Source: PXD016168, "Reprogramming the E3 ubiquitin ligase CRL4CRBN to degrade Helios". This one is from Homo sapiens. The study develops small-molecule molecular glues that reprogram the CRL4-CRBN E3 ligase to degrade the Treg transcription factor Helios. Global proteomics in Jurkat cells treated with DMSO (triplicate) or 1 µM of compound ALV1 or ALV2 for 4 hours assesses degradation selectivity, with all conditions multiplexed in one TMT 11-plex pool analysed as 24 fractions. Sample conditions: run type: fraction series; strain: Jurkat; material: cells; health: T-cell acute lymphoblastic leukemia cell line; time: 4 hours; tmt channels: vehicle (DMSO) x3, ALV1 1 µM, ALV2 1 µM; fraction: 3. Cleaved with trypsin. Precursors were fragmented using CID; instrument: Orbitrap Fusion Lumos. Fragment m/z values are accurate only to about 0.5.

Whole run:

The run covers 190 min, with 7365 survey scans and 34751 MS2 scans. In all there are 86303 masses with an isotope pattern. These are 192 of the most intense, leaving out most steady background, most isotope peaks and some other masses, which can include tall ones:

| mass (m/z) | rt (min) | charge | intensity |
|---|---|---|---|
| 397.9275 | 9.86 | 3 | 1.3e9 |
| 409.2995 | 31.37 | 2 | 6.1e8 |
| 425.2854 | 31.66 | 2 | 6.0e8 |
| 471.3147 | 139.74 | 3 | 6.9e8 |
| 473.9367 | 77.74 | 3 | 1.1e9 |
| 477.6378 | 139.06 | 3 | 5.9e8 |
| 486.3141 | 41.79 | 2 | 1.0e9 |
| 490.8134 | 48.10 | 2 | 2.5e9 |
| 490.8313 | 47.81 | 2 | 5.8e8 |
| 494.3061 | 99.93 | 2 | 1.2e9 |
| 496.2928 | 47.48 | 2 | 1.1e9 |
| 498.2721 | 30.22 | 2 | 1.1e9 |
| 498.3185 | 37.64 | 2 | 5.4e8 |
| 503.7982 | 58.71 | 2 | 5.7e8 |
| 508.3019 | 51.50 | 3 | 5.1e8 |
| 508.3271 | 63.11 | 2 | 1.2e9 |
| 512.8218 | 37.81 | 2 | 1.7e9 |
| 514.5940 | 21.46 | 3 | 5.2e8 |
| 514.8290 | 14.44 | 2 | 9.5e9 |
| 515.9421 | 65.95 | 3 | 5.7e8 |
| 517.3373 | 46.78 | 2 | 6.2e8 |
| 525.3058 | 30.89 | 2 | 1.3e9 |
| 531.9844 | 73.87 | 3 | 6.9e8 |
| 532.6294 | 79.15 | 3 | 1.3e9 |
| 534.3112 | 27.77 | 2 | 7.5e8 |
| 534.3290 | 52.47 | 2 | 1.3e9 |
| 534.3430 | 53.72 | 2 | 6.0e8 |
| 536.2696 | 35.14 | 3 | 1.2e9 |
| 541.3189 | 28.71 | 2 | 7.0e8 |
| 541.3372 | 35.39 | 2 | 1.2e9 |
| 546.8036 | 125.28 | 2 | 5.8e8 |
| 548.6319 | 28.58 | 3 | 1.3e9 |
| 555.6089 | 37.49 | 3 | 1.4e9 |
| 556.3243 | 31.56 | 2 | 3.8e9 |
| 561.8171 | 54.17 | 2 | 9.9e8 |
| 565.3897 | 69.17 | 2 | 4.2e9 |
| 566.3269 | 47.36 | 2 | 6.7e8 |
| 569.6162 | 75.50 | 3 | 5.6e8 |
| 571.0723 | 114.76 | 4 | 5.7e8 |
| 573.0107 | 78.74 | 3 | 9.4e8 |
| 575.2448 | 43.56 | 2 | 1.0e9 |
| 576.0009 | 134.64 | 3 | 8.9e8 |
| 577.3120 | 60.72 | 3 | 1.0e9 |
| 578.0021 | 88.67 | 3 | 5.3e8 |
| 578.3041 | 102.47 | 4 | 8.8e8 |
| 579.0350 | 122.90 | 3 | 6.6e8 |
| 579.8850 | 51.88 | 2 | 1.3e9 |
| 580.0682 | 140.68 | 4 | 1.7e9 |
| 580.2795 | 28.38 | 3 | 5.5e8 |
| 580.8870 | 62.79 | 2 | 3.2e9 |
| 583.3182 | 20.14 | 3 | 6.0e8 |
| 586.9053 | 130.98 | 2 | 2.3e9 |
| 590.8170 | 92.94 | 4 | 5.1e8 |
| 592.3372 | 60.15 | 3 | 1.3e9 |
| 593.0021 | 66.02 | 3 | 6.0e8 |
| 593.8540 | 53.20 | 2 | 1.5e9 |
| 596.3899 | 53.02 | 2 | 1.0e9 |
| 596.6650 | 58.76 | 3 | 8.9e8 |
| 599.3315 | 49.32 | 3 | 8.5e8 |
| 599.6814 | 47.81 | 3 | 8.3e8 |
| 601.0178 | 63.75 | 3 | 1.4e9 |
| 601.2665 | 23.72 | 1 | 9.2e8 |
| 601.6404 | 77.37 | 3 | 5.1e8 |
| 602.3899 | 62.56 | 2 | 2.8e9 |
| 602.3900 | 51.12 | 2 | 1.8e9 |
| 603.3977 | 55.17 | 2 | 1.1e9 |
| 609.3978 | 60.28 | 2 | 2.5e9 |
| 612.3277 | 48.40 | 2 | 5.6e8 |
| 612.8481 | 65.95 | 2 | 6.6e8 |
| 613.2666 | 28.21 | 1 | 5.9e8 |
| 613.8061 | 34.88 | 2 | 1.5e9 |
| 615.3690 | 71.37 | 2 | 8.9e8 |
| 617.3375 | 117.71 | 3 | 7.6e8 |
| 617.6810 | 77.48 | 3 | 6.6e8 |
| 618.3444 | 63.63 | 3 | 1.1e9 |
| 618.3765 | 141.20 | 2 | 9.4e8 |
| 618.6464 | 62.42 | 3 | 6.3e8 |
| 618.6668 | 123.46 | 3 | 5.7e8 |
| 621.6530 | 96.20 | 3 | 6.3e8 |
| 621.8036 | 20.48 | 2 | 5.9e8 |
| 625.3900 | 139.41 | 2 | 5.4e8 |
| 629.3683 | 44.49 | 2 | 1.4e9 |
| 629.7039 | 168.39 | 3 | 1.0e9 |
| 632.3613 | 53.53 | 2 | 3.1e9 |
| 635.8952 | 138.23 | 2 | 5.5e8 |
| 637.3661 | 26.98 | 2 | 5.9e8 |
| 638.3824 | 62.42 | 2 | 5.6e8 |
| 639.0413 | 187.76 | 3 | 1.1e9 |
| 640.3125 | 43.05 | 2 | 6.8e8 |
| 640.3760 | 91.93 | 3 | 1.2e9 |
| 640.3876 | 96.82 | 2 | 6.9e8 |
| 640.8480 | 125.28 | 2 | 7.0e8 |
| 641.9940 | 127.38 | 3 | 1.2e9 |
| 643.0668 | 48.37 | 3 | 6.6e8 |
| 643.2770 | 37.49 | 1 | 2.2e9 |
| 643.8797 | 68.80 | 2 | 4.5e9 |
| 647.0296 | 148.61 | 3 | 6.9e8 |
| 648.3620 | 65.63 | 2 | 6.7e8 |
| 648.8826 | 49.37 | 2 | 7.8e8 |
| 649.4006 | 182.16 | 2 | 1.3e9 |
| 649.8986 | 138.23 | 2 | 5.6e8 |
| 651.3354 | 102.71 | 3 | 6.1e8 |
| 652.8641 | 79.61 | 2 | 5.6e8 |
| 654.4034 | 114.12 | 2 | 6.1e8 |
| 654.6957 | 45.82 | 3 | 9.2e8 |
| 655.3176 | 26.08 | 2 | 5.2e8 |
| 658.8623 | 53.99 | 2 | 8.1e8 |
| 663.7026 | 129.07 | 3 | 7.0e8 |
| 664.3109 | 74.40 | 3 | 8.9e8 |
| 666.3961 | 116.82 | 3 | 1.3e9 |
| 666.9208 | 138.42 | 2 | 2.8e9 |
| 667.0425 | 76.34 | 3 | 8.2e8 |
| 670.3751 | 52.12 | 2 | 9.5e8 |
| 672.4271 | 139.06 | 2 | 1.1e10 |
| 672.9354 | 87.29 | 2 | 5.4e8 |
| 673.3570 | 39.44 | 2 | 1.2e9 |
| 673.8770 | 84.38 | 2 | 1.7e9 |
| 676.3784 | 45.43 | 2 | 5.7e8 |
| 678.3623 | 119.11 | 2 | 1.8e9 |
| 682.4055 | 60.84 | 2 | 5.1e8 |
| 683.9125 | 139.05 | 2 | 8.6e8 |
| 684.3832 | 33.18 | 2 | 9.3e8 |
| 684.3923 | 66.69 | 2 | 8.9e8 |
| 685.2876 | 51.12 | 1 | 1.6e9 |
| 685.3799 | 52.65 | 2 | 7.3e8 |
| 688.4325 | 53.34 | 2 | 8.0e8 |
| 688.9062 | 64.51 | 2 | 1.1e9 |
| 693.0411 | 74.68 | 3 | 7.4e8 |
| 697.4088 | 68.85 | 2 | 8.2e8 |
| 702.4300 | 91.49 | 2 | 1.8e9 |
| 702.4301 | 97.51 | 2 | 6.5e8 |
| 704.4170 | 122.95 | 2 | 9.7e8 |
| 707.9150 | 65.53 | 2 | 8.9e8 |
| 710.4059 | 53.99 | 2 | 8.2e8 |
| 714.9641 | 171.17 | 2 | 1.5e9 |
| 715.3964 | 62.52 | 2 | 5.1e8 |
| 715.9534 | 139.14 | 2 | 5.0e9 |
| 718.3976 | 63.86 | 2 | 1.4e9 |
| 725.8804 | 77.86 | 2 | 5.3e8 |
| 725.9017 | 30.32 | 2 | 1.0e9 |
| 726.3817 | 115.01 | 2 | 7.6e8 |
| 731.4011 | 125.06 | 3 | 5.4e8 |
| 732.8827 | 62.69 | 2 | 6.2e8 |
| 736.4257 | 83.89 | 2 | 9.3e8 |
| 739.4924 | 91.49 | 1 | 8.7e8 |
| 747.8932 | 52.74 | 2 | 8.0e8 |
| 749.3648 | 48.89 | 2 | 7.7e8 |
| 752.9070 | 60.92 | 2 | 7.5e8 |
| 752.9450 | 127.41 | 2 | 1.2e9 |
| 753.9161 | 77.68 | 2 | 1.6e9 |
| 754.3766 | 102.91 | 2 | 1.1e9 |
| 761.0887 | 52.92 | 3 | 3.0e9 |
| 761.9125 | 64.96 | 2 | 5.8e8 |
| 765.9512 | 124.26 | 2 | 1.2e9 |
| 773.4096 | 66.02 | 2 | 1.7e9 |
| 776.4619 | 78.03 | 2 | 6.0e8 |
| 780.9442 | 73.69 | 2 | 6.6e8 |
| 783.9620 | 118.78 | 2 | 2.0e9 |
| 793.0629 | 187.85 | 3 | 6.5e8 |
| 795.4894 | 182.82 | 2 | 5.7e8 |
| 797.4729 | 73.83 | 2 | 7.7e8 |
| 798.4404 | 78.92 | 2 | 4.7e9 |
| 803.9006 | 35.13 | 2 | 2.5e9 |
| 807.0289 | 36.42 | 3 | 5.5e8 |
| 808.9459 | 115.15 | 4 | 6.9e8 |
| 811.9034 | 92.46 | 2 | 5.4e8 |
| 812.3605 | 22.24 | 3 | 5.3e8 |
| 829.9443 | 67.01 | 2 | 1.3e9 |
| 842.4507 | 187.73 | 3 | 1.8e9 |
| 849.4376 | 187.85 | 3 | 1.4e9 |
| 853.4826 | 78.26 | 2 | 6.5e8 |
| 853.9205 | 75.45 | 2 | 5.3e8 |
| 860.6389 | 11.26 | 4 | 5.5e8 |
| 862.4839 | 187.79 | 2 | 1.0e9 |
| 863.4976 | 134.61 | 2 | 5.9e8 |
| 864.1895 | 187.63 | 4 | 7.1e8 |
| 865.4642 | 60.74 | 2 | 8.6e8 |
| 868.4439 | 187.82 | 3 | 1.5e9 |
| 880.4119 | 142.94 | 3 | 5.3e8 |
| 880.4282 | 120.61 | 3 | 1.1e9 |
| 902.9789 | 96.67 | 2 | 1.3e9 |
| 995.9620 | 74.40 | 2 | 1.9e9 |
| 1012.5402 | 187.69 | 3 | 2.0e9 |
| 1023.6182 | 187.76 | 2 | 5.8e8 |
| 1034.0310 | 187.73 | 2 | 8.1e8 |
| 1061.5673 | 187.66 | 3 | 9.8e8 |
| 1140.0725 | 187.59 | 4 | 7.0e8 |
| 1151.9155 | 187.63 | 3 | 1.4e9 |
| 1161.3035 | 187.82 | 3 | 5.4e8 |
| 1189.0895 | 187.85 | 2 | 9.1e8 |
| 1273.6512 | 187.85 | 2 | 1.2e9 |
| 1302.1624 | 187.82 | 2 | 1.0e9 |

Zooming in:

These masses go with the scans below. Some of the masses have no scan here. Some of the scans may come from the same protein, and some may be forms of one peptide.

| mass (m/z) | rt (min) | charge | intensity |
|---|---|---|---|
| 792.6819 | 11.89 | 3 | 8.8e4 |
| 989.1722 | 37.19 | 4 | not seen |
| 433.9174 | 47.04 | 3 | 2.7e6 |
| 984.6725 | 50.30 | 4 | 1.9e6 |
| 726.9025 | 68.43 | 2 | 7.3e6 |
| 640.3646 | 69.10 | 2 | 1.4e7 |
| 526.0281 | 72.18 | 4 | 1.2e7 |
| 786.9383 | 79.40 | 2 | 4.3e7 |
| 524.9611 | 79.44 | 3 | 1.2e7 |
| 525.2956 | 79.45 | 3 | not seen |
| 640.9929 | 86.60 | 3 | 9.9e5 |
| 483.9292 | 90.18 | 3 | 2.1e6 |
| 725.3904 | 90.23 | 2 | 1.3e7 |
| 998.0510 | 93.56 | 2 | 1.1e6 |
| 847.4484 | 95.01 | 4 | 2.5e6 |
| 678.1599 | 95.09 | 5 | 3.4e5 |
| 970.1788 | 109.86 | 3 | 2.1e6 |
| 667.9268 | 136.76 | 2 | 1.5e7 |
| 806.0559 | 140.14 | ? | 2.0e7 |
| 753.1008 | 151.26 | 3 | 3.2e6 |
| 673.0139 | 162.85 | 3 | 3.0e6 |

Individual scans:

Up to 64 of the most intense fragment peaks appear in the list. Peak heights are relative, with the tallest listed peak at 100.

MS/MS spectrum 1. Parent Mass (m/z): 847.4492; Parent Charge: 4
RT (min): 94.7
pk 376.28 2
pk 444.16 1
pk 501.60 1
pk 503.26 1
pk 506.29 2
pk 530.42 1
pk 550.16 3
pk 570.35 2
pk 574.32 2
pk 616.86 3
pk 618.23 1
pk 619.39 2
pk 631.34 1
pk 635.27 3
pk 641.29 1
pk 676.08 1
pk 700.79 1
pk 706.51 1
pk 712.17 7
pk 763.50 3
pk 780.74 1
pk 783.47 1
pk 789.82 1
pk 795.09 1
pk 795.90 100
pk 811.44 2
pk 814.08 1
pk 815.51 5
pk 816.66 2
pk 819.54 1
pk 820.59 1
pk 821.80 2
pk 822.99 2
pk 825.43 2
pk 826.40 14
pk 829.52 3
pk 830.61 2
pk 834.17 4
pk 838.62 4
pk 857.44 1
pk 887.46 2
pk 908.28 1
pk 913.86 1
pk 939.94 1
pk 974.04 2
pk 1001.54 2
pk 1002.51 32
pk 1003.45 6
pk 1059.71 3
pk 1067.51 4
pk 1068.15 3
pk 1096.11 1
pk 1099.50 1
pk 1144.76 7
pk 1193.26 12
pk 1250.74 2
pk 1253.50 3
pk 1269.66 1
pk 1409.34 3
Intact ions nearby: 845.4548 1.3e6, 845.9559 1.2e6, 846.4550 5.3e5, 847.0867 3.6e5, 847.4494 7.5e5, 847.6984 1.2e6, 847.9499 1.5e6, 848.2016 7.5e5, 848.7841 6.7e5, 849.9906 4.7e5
Peptide matches:
  (+229.16)-DSAAGGQADPPGPPLLSK(+229.16)PGDEDDAPPK(+229.16) | 0.99
Source protein: AT-rich interactive domain-containing protein 1B (ARID1B, Q8NFD5)
Marked peaks:
635.27  y(10)^2+
712.17  y(16)^3+
763.50  y(18)^3+
795.90  y(19)^3+
834.17  y(20)^3+
887.46  b(8)
1002.51  b(9)
1003.45  b(9) 13C
1059.71  b(18)^2+
1067.51  y(16)^2+
1144.76  y(18)^2+
1193.26  y(19)^2+
1253.50  b(12)
1409.34  b(25)^2+

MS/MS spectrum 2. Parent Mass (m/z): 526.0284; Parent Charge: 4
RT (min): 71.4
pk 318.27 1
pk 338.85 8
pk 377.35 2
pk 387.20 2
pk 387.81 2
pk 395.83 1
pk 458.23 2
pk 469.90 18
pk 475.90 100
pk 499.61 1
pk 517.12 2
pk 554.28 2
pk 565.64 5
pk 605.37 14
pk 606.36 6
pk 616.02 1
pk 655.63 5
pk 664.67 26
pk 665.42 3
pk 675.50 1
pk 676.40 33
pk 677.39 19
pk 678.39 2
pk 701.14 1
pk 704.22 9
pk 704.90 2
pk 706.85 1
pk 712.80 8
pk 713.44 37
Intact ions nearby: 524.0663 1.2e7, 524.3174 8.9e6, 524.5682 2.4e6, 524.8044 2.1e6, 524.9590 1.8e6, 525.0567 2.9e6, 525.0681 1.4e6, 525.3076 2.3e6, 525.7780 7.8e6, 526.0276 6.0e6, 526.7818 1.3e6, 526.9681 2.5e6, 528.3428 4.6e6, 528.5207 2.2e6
Peptide matches:
  (+229.16)-LDFAPPTPPHYPPHER as its M+1 isotope | 0.99
Source protein: Dynein axonemal assembly factor 5 (DNAAF5, Q86Y56)
Marked peaks:
338.85  b(4)^2+ or y(8)-H2O^3+
475.90  y(12)^3+
517.12  y(8)^2+
565.64  y(9)^2+
605.37  b(3)
606.36  b(3) 13C
664.67  y(11)^2+
676.40  b(4)
677.39  b(4) 13C
704.22  y(12)-H2O^2+ or y(12)-NH3^2+
712.80  y(12)^2+

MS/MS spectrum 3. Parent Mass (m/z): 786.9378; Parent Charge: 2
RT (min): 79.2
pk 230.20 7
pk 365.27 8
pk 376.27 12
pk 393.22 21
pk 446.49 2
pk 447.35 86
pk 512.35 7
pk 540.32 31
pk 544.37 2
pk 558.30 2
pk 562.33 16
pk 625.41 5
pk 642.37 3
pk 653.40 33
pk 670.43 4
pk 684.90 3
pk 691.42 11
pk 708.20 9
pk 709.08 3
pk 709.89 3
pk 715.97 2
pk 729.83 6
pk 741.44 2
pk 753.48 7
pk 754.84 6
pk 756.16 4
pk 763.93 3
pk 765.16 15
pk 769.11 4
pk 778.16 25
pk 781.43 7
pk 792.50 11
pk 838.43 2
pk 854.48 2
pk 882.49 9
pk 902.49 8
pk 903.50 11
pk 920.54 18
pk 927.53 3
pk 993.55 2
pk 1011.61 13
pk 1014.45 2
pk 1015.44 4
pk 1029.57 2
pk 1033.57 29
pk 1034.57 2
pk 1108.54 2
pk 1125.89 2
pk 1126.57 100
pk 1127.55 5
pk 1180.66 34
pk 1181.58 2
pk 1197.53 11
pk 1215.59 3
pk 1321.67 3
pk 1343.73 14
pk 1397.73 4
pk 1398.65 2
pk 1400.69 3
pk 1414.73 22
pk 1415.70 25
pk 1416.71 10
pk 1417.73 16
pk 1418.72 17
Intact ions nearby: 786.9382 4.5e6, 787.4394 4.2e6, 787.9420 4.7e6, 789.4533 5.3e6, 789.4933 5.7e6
Peptide matches:
  (+229.16)-YFLQTEDAK(+229.16) | 0.99
Source protein: Pseudouridylate synthase PUS7L (PUS7L, Q9H0K6)
Marked peaks:
365.27  a(1)
376.27  y(1)
393.22  b(1)
447.35  y(2)
512.35  a(2)
540.32  b(2)
544.37  y(3)-H2O
562.33  y(3)
625.41  a(3)
653.40  b(3)
691.42  y(4)
753.48  a(4)
778.16  parent-H2O^2+
781.43  b(4)
792.50  y(5)
854.48  a(5)
882.49  b(5)
902.49  y(6)-H2O
903.50  y(6)-NH3
920.54  y(6)
993.55  b(6)-H2O
1011.61  b(6)
1033.57  y(7)
1034.57  y(7) 13C
1108.54  b(7)-H2O
1126.57  b(7)
1127.55  b(7) 13C
1180.66  y(8)
1181.58  y(8) 13C
1197.53  b(8)

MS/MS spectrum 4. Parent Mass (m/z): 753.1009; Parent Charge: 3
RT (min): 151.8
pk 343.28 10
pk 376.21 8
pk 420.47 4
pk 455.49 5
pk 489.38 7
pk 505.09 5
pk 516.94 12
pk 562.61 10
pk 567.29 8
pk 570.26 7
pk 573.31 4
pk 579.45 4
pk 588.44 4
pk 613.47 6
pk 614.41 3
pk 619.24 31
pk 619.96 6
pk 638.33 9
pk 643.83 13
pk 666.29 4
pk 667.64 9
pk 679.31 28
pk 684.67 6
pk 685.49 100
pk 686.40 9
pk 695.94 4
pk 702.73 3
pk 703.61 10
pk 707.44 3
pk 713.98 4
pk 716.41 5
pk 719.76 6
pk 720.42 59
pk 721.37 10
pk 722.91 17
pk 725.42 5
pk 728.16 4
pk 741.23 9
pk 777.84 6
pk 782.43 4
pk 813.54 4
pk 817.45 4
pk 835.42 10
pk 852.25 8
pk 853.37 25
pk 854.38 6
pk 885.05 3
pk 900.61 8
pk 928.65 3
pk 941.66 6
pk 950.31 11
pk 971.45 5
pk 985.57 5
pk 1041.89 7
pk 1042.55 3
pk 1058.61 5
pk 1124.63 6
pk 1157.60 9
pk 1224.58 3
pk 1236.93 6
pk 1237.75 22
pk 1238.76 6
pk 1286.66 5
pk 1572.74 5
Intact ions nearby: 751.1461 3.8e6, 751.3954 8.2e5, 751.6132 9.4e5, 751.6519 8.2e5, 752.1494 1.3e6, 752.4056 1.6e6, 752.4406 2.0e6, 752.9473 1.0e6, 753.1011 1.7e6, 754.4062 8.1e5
Peptide matches:
  (+229.16)-EITFPPGSVEASQPVLK(+229.16) | 0.99
Source protein: AT-rich interactive domain-containing protein 1B (ARID1B, Q8NFD5)
Marked peaks:
343.28  y(4)^2+
376.21  y(1)
489.38  y(2)
573.31  b(3)
579.45  b(9)^2+
588.44  y(3)
643.83  b(10)^2+ or y(10)^2+
679.31  b(11)^2+
685.49  y(4)
686.40  y(4) 13C
713.98  b(12)-H2O^2+
720.42  b(4)
721.37  b(4) 13C
722.91  b(12)^2+
813.54  y(5)
817.45  b(5)
835.42  b(14)^2+
900.61  y(6)
950.31  y(16)^2+
971.45  b(7)
1058.61  b(8)
1157.60  b(9)
1572.74  b(13)

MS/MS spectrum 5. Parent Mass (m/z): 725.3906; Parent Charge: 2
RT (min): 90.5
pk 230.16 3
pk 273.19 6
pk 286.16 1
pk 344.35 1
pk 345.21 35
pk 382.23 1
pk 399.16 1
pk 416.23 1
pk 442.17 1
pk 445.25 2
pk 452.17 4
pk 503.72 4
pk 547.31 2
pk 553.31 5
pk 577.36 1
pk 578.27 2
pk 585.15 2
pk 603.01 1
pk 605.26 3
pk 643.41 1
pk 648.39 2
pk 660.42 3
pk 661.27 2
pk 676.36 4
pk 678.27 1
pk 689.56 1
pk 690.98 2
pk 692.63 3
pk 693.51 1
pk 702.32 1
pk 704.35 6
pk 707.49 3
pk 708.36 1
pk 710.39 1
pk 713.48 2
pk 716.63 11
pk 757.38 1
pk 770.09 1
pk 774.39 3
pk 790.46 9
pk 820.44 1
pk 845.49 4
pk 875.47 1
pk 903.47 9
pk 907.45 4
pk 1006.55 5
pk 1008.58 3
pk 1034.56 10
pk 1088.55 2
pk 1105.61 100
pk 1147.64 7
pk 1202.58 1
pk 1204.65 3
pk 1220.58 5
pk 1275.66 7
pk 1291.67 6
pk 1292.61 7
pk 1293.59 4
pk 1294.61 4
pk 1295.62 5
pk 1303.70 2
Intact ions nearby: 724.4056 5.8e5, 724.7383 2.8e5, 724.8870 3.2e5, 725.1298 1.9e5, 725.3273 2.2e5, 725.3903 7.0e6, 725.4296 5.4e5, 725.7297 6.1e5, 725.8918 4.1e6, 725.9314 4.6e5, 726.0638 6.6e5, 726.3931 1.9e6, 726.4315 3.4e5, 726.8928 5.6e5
Peptide matches:
  (+229.16)-DPYANLMLQR | 0.99
Source protein: Protein PAT1 homolog 1 (PATL1, Q86TB9)
Marked peaks:
345.21  b(1)
416.23  y(3)
547.31  y(4)
553.31  y(9)^2+
605.26  b(3)
660.42  y(5)
676.36  b(4)
716.63  parent-H2O^2+
774.39  y(6)
790.46  b(5)
845.49  y(7)
903.47  b(6)
1006.55  a(7)
1008.58  y(8)
1034.56  b(7)
1105.61  y(9)
1147.64  b(8)
1275.66  b(9)

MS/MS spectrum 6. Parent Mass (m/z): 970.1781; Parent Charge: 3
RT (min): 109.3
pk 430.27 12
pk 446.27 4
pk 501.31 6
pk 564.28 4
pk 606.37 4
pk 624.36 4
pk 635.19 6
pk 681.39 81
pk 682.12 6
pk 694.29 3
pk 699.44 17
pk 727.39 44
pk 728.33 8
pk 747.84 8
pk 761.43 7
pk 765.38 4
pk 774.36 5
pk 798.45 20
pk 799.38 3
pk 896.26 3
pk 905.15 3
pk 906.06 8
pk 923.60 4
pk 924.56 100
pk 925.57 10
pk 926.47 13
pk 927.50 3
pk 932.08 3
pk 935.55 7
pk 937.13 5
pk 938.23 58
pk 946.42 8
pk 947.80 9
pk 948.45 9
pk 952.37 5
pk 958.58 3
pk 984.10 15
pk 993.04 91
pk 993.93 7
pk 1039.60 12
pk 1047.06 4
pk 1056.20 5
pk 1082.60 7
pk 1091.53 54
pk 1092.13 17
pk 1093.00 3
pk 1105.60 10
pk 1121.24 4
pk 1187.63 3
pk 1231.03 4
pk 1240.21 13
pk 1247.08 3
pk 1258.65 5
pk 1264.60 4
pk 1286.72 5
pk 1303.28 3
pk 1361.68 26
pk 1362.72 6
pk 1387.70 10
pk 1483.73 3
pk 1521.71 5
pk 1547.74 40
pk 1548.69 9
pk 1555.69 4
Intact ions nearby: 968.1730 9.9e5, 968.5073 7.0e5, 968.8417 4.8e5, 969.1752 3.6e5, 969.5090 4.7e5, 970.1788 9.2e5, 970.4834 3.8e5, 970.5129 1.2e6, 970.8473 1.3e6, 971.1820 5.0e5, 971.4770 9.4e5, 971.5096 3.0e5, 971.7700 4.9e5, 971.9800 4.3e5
Peptide matches:
  (+229.16)-PGTTLPQPPPATC(+57.02)PPGALQAPEAPASR | 0.99
Source protein: E3 ubiquitin-protein ligase ZNF598 (ZNF598, Q86UK7)
Marked peaks:
430.27  y(4)
501.31  y(5)
681.39  y(14)^2+
699.44  b(5)
727.39  y(7)
728.33  y(7) 13C
761.43  y(15)^2+
765.38  b(13)-H2O^2+
774.36  b(13)^2+
798.45  y(8)
799.38  y(8) 13C
924.56  b(7)
925.57  b(7) 13C
926.47  y(9)
927.50  y(9) 13C
984.10  y(20)-H2O^2+
993.04  y(20)^2+
1039.60  y(10)
1047.06  b(19)-H2O^2+
1056.20  b(19)^2+
1082.60  b(20)-H2O^2+
1091.53  b(20)^2+
1105.60  y(22)^2+
1240.21  b(23)^2+
1264.60  y(13)
1286.72  b(11)
1361.68  y(14)
1362.72  y(14) 13C
1387.70  b(12)
1521.71  y(15)
1547.74  b(13)
1548.69  b(13) 13C

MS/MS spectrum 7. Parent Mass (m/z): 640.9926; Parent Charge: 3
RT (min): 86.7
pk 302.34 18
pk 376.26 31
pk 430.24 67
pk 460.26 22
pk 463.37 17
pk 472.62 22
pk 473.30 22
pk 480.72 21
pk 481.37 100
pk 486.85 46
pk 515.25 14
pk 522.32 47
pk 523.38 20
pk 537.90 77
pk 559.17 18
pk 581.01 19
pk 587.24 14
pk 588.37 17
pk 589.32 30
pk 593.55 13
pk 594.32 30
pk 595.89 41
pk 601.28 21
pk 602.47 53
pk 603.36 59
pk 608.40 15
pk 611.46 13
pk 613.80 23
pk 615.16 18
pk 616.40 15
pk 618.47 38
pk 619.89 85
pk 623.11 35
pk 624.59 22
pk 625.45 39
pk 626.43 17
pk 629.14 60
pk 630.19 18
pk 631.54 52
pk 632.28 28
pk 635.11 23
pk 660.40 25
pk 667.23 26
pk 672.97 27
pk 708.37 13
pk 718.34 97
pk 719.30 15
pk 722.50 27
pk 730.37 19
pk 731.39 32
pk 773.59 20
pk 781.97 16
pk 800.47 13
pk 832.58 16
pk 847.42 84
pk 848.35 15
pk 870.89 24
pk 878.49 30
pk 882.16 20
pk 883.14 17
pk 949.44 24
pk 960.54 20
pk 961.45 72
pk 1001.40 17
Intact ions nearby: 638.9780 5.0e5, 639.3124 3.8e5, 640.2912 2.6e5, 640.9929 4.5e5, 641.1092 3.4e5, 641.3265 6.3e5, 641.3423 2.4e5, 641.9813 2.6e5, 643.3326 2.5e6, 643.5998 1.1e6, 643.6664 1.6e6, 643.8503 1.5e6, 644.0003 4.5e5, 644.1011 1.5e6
Peptide matches:
  (+229.16)-M(+15.99)VIENELEDPAIM(+15.99)R | 0.90
Source protein: Protein PAT1 homolog 1 (PATL1, Q86TB9)
Marked peaks:
302.34  y(5)^2+
480.72  y(8)^2+
537.90  b(7)^2+
589.32  b(3)
602.47  b(8)^2+ or y(10)^2+
603.36  y(5)
635.11  parent-H2O^3+
708.37  b(10)^2+
718.34  y(6) or b(4)
800.47  b(12)^2+
847.42  y(7)
848.35  y(7) 13C
960.54  y(8)
961.45  b(6)

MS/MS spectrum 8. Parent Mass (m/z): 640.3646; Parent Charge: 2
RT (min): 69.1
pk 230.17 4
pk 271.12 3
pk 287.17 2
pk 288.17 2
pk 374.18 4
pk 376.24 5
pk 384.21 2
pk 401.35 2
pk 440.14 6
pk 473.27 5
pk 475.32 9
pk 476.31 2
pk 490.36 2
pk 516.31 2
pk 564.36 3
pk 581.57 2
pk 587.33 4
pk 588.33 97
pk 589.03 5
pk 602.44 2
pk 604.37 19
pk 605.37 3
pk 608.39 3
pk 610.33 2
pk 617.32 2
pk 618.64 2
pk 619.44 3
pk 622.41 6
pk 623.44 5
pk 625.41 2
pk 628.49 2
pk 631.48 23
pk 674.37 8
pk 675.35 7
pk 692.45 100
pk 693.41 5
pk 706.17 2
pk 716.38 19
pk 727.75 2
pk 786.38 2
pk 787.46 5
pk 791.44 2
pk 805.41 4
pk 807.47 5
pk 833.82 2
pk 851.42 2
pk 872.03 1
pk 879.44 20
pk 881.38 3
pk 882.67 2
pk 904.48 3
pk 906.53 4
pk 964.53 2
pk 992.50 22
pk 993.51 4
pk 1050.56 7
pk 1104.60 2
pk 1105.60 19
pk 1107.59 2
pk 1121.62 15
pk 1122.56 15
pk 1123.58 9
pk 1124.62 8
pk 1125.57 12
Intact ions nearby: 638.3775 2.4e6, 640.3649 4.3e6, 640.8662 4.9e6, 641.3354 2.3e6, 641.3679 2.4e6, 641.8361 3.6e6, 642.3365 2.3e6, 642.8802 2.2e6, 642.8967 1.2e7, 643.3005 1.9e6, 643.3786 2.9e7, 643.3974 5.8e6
Peptide matches:
  (+229.16)-GSVDQYLLR | 0.99
Source protein: E3 ubiquitin-protein ligase RNF169 (RNF169, Q8NCN4)
Marked peaks:
271.12  y(2)-NH3
374.18  b(2)
401.35  y(3)
473.27  b(3)
564.36  y(4)
588.33  b(4)
631.48  parent-H2O^2+
674.37  y(5)-H2O
692.45  y(5)
693.41  y(5) 13C
716.38  b(5)
807.47  y(6)
879.44  b(6)
906.53  y(7)
992.50  b(7)
1105.60  b(8)

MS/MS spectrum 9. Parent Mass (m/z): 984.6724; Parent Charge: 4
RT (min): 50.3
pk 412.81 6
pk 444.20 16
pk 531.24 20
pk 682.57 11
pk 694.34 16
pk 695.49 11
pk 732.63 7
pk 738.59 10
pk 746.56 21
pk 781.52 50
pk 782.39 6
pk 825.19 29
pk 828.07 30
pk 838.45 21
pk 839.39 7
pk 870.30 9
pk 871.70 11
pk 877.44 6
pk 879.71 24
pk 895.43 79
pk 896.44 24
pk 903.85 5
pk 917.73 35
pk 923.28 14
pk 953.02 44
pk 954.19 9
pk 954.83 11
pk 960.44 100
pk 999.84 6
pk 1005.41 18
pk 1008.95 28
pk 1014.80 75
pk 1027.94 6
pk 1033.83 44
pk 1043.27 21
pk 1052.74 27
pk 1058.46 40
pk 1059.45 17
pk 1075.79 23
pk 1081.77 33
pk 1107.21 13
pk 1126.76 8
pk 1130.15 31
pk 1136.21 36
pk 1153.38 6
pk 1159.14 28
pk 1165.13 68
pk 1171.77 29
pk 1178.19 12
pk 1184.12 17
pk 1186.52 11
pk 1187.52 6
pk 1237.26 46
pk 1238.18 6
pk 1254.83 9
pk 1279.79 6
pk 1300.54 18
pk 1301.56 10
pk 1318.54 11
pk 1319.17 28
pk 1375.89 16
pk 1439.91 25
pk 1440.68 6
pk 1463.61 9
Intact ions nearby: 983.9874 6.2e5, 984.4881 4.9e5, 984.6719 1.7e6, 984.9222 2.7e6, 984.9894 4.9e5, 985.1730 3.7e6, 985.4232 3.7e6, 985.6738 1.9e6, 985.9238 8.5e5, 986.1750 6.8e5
Peptide matches:
  (+229.16)-RHEGDMYNMQYSSQQQEMYNQYGGSYSGPDR | 0.99
Source protein: AT-rich interactive domain-containing protein 1B (ARID1B, Q8NFD5)
Marked peaks:
412.81  b(5)^2+
444.20  y(4)
531.24  y(5)
682.57  b(9)^2+
694.34  y(6)
738.59  b(16)^3+
746.56  b(10)^2+
781.52  y(7)
782.39  y(7) 13C
825.19  b(18)^3+
828.07  b(11)^2+
838.45  y(8)
839.39  y(8) 13C
871.70  b(12)^2+
877.44  y(9)-H2O
879.71  b(19)^3+
895.43  y(9)
896.44  y(9) 13C
960.44  b(21)^3+
1014.80  b(22)^3+
1043.27  b(15)^2+
1052.74  b(24)^3+
1058.46  y(10)
1059.45  y(10) 13C
1081.77  b(25)^3+
1107.21  b(16)^2+
1136.21  b(26)^3+
1165.13  b(27)^3+
1171.77  b(17)^2+
1184.12  b(28)^3+ or y(30)^3+
1186.52  y(11)
1187.52  y(11) 13C
1237.26  b(18)^2+
1254.83  b(30)^3+
1300.54  y(12)
1301.56  y(12) 13C
1318.54  b(19)^2+
1375.89  b(20)^2+
1439.91  b(21)^2+
1463.61  y(13)

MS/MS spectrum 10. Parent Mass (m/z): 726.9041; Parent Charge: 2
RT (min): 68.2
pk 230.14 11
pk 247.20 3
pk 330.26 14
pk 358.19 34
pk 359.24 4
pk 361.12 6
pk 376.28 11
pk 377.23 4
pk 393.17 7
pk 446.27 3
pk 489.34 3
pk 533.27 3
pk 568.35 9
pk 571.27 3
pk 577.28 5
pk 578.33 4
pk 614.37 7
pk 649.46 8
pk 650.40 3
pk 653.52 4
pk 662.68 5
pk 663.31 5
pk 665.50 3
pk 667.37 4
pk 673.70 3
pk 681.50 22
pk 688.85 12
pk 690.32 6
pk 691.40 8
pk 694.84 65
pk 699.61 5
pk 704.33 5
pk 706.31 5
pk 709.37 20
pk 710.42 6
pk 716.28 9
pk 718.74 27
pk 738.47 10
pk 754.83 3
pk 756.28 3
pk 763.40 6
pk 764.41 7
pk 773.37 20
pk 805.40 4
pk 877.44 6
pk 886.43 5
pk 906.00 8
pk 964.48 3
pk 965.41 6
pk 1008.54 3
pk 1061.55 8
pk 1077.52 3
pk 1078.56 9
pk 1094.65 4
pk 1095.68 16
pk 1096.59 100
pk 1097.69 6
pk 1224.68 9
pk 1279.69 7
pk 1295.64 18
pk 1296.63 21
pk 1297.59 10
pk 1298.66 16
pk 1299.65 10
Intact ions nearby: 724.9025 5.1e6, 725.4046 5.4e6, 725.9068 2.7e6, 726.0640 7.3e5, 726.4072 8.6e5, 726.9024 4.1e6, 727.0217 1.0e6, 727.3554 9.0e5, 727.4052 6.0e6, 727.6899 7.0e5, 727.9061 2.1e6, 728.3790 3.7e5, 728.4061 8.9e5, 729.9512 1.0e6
Peptide matches:
  (+229.16)-ESMINC(+57.02)IK(+229.16) | 0.90
Source protein: FSD1-like protein (FSD1L, Q9BXM9)
Marked peaks:
358.19  y(1)-H2O
376.28  y(1)
377.23  y(1) 13C
446.27  b(2)
489.34  y(2)
577.28  b(3)
649.46  y(3)
650.40  y(3) 13C
690.32  b(4)
718.74  parent-NH3^2+
763.40  y(4)
964.48  b(6)
1094.65  y(7)

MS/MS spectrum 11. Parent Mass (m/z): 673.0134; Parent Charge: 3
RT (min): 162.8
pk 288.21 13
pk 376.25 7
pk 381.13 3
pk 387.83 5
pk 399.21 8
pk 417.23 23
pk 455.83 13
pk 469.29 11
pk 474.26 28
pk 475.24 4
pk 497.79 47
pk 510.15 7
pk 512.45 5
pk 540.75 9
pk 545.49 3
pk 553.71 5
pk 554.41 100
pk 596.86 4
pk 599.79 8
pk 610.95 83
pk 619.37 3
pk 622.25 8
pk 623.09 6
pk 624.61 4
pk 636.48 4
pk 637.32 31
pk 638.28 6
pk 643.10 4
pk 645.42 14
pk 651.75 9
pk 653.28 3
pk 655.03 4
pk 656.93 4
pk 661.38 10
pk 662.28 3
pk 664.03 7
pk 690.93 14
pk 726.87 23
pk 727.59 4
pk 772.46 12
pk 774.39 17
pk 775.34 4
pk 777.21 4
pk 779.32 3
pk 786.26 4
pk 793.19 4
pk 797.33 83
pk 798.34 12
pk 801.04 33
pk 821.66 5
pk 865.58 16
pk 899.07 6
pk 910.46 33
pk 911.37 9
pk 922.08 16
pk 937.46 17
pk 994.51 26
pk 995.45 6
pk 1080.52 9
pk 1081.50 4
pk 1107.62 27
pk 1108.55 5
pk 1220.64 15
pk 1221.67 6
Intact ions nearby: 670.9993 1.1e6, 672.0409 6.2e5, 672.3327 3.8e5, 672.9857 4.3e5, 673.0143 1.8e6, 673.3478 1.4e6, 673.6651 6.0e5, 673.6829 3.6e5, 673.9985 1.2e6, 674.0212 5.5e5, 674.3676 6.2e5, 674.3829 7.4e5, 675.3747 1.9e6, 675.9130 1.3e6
Peptide matches:
  (+229.16)-SSQELYGLIC(+57.02)YGELR | 0.99
Source protein: Protein cramped-like (CRAMP1, Q96RY5)
Marked peaks:
288.21  y(2)
376.25  a(2)
399.21  y(3)-H2O or y(6)^2+
417.23  y(3)
455.83  y(7)^2+
469.29  b(6)^2+
474.26  y(4)
475.24  y(4) 13C
497.79  b(7)^2+
512.45  y(8)^2+
540.75  y(9)^2+
554.41  b(8)^2+
610.95  b(9)^2+
619.37  y(5)-H2O
622.25  y(10)^2+
637.32  y(5)
638.28  y(5) 13C
661.38  b(4)
662.28  b(4) 13C
690.93  b(10)^2+
772.46  b(11)^2+
774.39  b(5)
775.34  b(5) 13C
779.32  y(6)-H2O
797.33  y(6)
798.34  y(6) 13C
801.04  b(12)^2+
865.58  b(13)^2+
910.46  y(7)
911.37  y(7) 13C
922.08  b(14)^2+
937.46  b(6)
994.51  b(7)
995.45  b(7) 13C
1080.52  y(9)
1081.50  y(9) 13C
1107.62  b(8)
1108.55  b(8) 13C
1220.64  b(9)
1221.67  b(9) 13C

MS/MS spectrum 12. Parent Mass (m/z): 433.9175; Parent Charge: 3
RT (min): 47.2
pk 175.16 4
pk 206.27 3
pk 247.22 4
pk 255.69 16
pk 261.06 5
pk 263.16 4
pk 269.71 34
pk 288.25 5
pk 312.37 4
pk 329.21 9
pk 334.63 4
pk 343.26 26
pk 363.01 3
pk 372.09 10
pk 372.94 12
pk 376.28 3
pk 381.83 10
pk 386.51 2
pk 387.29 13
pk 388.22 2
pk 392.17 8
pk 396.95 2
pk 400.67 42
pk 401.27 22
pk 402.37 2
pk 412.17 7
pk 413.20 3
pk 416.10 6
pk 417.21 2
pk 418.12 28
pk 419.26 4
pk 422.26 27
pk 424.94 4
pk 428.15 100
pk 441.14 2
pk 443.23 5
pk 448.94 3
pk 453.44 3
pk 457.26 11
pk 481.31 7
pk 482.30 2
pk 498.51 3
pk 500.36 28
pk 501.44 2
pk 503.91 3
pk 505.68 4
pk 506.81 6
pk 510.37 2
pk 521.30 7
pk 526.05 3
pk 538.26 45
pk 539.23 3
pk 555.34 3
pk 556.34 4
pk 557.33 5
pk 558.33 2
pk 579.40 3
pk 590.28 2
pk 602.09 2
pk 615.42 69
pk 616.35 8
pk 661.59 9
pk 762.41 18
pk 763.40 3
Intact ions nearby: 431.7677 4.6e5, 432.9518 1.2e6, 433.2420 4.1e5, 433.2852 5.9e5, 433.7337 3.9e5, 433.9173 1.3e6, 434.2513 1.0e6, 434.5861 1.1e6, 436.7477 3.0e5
Peptide matches:
  (+229.16)-GNHFDIVIR | 0.99
Source protein: Pseudouridylate synthase PUS7L (PUS7L, Q9H0K6)
Marked peaks:
175.16  y(1)
269.71  b(3)^2+
288.25  y(2)
343.26  b(4)^2+
372.94  y(6)-H2O^2+
381.83  y(6)^2+
387.29  y(3)
388.22  y(3) 13C
400.67  b(5)^2+
401.27  b(2)
402.37  b(2) 13C
428.15  parent-H2O^3+
457.26  b(6)^2+
500.36  y(4)
501.44  y(4) 13C
506.81  b(7)^2+
510.37  a(3)
521.30  b(3)-NH3
538.26  b(3)
539.23  b(3) 13C
615.42  y(5)
616.35  y(5) 13C
762.41  y(6)
763.40  y(6) 13C

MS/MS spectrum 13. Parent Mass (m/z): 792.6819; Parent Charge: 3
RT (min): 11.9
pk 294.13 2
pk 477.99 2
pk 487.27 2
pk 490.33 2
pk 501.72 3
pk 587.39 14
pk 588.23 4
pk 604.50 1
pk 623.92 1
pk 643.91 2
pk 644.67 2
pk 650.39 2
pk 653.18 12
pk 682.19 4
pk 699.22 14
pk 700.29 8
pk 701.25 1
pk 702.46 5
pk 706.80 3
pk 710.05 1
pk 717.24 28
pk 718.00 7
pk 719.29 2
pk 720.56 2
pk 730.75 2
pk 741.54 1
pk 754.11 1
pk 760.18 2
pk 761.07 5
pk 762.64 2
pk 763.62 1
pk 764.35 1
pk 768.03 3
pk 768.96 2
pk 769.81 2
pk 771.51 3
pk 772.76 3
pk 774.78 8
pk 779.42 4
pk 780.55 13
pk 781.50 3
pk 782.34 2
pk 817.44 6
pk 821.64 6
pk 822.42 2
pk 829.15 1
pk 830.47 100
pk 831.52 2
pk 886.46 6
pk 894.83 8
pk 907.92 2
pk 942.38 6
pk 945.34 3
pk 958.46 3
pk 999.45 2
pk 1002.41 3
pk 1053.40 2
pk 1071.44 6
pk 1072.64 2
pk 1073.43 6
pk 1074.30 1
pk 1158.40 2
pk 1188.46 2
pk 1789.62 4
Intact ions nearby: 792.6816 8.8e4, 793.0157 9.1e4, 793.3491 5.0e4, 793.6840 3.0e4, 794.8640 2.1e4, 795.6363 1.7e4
Peptide matches:
  NEENTEPGAESSENADDPNK(+229.16) | 0.99
Source protein: Matrin-3 (MATR3, P43243)
Marked peaks:
294.13  y(3)^2+
487.27  b(4)
490.33  y(2)
501.72  y(7)^2+
587.39  y(3)
653.18  y(10)^2+
699.22  b(6)-H2O
702.46  y(4)
717.24  b(6)
771.51  b(15)-H2O^2+
780.55  b(15)^2+
817.44  y(5)
830.47  y(14)^2+
894.83  y(15)^2+
942.38  b(9)
945.34  y(16)^2+
1071.44  b(10)
1072.64  b(10) 13C
1158.40  b(11)
1789.62  b(17)

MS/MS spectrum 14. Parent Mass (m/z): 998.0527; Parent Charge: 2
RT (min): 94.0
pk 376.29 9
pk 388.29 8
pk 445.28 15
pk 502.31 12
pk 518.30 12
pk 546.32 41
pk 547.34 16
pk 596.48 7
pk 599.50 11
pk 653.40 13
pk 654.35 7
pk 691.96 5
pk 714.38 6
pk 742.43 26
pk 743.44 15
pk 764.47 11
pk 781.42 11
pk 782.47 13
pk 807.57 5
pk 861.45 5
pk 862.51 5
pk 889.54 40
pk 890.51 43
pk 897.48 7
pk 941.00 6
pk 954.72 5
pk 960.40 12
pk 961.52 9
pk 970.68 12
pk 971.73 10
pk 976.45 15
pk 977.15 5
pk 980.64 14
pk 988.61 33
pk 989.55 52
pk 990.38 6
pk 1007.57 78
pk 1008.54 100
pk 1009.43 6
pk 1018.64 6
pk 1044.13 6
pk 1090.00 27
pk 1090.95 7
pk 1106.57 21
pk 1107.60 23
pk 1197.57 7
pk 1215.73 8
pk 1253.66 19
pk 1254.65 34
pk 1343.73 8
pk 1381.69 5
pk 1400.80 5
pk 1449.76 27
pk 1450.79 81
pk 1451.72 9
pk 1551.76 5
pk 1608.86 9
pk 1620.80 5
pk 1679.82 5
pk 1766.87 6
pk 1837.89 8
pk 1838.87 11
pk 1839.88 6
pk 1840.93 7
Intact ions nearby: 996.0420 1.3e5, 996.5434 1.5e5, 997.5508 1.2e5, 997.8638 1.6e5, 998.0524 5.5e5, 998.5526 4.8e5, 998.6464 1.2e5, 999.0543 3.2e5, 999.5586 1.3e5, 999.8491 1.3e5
Peptide matches:
  (+229.16)-SAGTPVFVPEQGGYK(+229.16) | 0.99
Source protein: TNF receptor-associated factor 3 (TRAF3, Q13114)
Marked peaks:
376.29  y(1)
388.29  b(2)
445.28  b(3)
518.30  a(4)
546.32  b(4)
547.34  b(4) 13C
596.48  y(3)
653.40  y(4)
654.35  y(4) 13C
714.38  a(6)
742.43  b(6)
743.44  b(6) 13C
764.47  y(5)-NH3
781.42  y(5)
861.45  a(7)
889.54  b(7)
970.68  b(8)-H2O
971.73  b(8)-H2O 13C
988.61  b(8)
1007.57  y(7)
1106.57  y(8)
1253.66  y(9)
1381.69  b(12)-H2O
1449.76  y(11)

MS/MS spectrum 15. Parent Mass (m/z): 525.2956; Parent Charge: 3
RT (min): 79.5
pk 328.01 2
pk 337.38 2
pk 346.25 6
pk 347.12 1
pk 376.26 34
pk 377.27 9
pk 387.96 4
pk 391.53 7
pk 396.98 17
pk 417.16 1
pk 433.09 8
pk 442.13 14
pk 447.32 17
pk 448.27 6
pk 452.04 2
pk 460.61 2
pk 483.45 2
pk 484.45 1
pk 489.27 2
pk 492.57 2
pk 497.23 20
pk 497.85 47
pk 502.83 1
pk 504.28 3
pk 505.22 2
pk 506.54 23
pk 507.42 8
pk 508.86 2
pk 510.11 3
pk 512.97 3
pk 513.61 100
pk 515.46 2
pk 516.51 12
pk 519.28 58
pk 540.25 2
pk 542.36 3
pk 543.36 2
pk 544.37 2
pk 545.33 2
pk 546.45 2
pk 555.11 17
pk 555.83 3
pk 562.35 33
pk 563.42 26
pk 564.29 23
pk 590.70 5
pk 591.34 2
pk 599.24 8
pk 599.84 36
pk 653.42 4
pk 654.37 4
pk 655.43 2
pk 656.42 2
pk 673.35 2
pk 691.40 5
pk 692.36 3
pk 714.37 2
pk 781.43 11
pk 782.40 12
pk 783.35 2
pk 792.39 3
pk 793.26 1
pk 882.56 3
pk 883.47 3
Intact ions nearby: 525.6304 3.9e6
Peptide matches:
  (+229.16)-YFLQTEDAK(+229.16) as its M+1 isotope | 0.99
Source protein: Pseudouridylate synthase PUS7L (PUS7L, Q9H0K6)
Marked peaks:
346.25  y(4)^2+
376.26  y(1)
377.27  y(1) 13C
396.98  y(5)^2+
442.13  b(5)^2+
447.32  y(2)
448.27  y(2) 13C
497.23  b(6)-H2O^2+
506.54  b(6)^2+
519.28  parent-H2O^3+
540.25  b(2)
562.35  y(3)
653.42  b(3)
673.35  y(4)-H2O
691.40  y(4)
692.36  y(4) 13C
781.43  b(4)
792.39  y(5)
793.26  y(5) 13C
882.56  b(5)

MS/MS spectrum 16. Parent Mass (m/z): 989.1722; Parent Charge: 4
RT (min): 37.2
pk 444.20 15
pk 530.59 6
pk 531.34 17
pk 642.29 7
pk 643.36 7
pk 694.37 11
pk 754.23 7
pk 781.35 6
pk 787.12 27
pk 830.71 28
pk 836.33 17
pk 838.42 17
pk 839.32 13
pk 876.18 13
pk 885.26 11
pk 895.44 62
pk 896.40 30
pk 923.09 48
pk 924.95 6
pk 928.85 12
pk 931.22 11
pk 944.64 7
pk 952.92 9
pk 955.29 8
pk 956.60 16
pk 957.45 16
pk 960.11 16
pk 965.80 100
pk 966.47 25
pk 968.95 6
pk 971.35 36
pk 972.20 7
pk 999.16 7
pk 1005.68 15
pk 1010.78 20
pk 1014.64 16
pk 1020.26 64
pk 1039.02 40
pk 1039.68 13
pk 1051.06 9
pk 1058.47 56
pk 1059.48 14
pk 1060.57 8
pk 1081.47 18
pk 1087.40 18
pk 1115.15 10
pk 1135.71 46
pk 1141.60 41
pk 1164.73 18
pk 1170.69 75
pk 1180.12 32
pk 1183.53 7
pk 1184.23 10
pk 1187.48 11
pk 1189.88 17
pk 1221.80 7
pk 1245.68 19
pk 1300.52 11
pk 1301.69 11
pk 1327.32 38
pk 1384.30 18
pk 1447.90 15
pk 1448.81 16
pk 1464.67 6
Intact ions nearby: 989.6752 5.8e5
Peptide matches:
  (+229.16)-RHEGDMYN(+0.98)M(+15.99)QYSSQQQEMYNQYGGSYSGPDR as its M+1 isotope | 0.20
  (+229.16)-RHEGDM(+15.99)YNMQYSSQQQEMYNQYGGSYSGPDR as its M+2 isotope | 0.20
  (+229.16)-RHEGDMYNM(+15.99)QYSSQQQEMYNQYGGSYSGPDR as its M+2 isotope | 0.20
  (+229.16)-RHEGDMYNM(+15.99)QYSSQQQ(+0.98)EMYNQYGGSYSGPDR as its M+1 isotope | 0.10
Source protein: AT-rich interactive domain-containing protein 1B (ARID1B, Q8NFD5), if the peptide is right
Marked peaks, taking the likeliest candidate:
444.20  y(4)
531.34  y(5)
694.37  y(6)
781.35  y(7)
836.33  b(11)^2+
838.42  y(8)
885.26  b(19)^3+
895.44  y(9)
896.40  y(9) 13C
923.09  b(20)^3+ or b(13)^2+
965.80  b(21)^3+
1020.26  b(22)^3+
1058.47  y(10)
1059.48  y(10) 13C
1087.40  b(25)^3+
1141.60  y(20)^2+
1170.69  b(27)^3+
1180.12  b(17)^2+
1189.88  b(28)^3+ or y(30)^3+
1245.68  b(18)^2+
1300.52  y(12)
1301.69  y(12) 13C
1327.32  b(19)^2+
1384.30  b(20)^2+

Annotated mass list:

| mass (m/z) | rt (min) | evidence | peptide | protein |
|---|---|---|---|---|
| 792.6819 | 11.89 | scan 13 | NEENTEPGAESSENADDPNK(+229.16) | MATR3 |
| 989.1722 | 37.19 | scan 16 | (+229.16)-RHEGDMYN(+0.98)M(+15.99)QYSSQQQEMYNQYGGSYSGPDR as its M+1 isotope (only a guess) | ARID1B, if the peptide is right |
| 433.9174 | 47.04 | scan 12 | (+229.16)-GNHFDIVIR | PUS7L |
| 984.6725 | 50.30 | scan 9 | (+229.16)-RHEGDMYNMQYSSQQQEMYNQYGGSYSGPDR | ARID1B |
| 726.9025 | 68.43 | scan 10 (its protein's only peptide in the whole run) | (+229.16)-ESMINC(+57.02)IK(+229.16) | FSD1L (rests on one peptide) |
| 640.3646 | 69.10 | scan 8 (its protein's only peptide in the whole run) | (+229.16)-GSVDQYLLR | RNF169 (rests on one peptide) |
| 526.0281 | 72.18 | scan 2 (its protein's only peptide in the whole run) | (+229.16)-LDFAPPTPPHYPPHER as its M+1 isotope | DNAAF5 (rests on one peptide) |
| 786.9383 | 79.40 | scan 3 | (+229.16)-YFLQTEDAK(+229.16) | PUS7L |
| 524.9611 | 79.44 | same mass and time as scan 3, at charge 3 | (+229.16)-YFLQTEDAK(+229.16) | PUS7L |
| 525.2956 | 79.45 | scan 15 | (+229.16)-YFLQTEDAK(+229.16) as its M+1 isotope | PUS7L |
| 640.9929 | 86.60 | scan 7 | (+229.16)-M(+15.99)VIENELEDPAIM(+15.99)R | PATL1 |
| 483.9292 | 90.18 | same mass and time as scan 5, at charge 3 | (+229.16)-DPYANLMLQR | PATL1 |
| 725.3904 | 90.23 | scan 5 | (+229.16)-DPYANLMLQR | PATL1 |
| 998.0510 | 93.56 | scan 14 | (+229.16)-SAGTPVFVPEQGGYK(+229.16) | TRAF3 |
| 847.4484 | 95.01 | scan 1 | (+229.16)-DSAAGGQADPPGPPLLSK(+229.16)PGDEDDAPPK(+229.16) | ARID1B |
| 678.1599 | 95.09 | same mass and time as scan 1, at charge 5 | (+229.16)-DSAAGGQADPPGPPLLSK(+229.16)PGDEDDAPPK(+229.16) | ARID1B |
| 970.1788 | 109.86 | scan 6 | (+229.16)-PGTTLPQPPPATC(+57.02)PPGALQAPEAPASR | ZNF598 |
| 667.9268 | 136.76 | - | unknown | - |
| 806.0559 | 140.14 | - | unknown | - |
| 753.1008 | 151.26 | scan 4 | (+229.16)-EITFPPGSVEASQPVLK(+229.16) | ARID1B |
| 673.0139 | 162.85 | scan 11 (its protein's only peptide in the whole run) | (+229.16)-SSQELYGLIC(+57.02)YGELR | CRAMP1 (rests on one peptide) |

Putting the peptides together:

- Scans 1, 4 and 9: 3 peptides of AT-rich interactive domain-containing protein 1B (ARID1B, Q8NFD5). These scans cover residues 247-274, 1456-1486 and 1675-1691 of its 2319 residues. Scan 16 may belong here too.
- Scans 3, 12 and 15: 2 peptides of Pseudouridylate synthase PUS7L (PUS7L, Q9H0K6). These scans cover residues 389-397 and 477-485 of its 701 residues.
- Scans 5 and 7: 2 peptides of Protein PAT1 homolog 1 (PATL1, Q86TB9). These scans cover residues 93-106 and 399-408 of its 770 residues.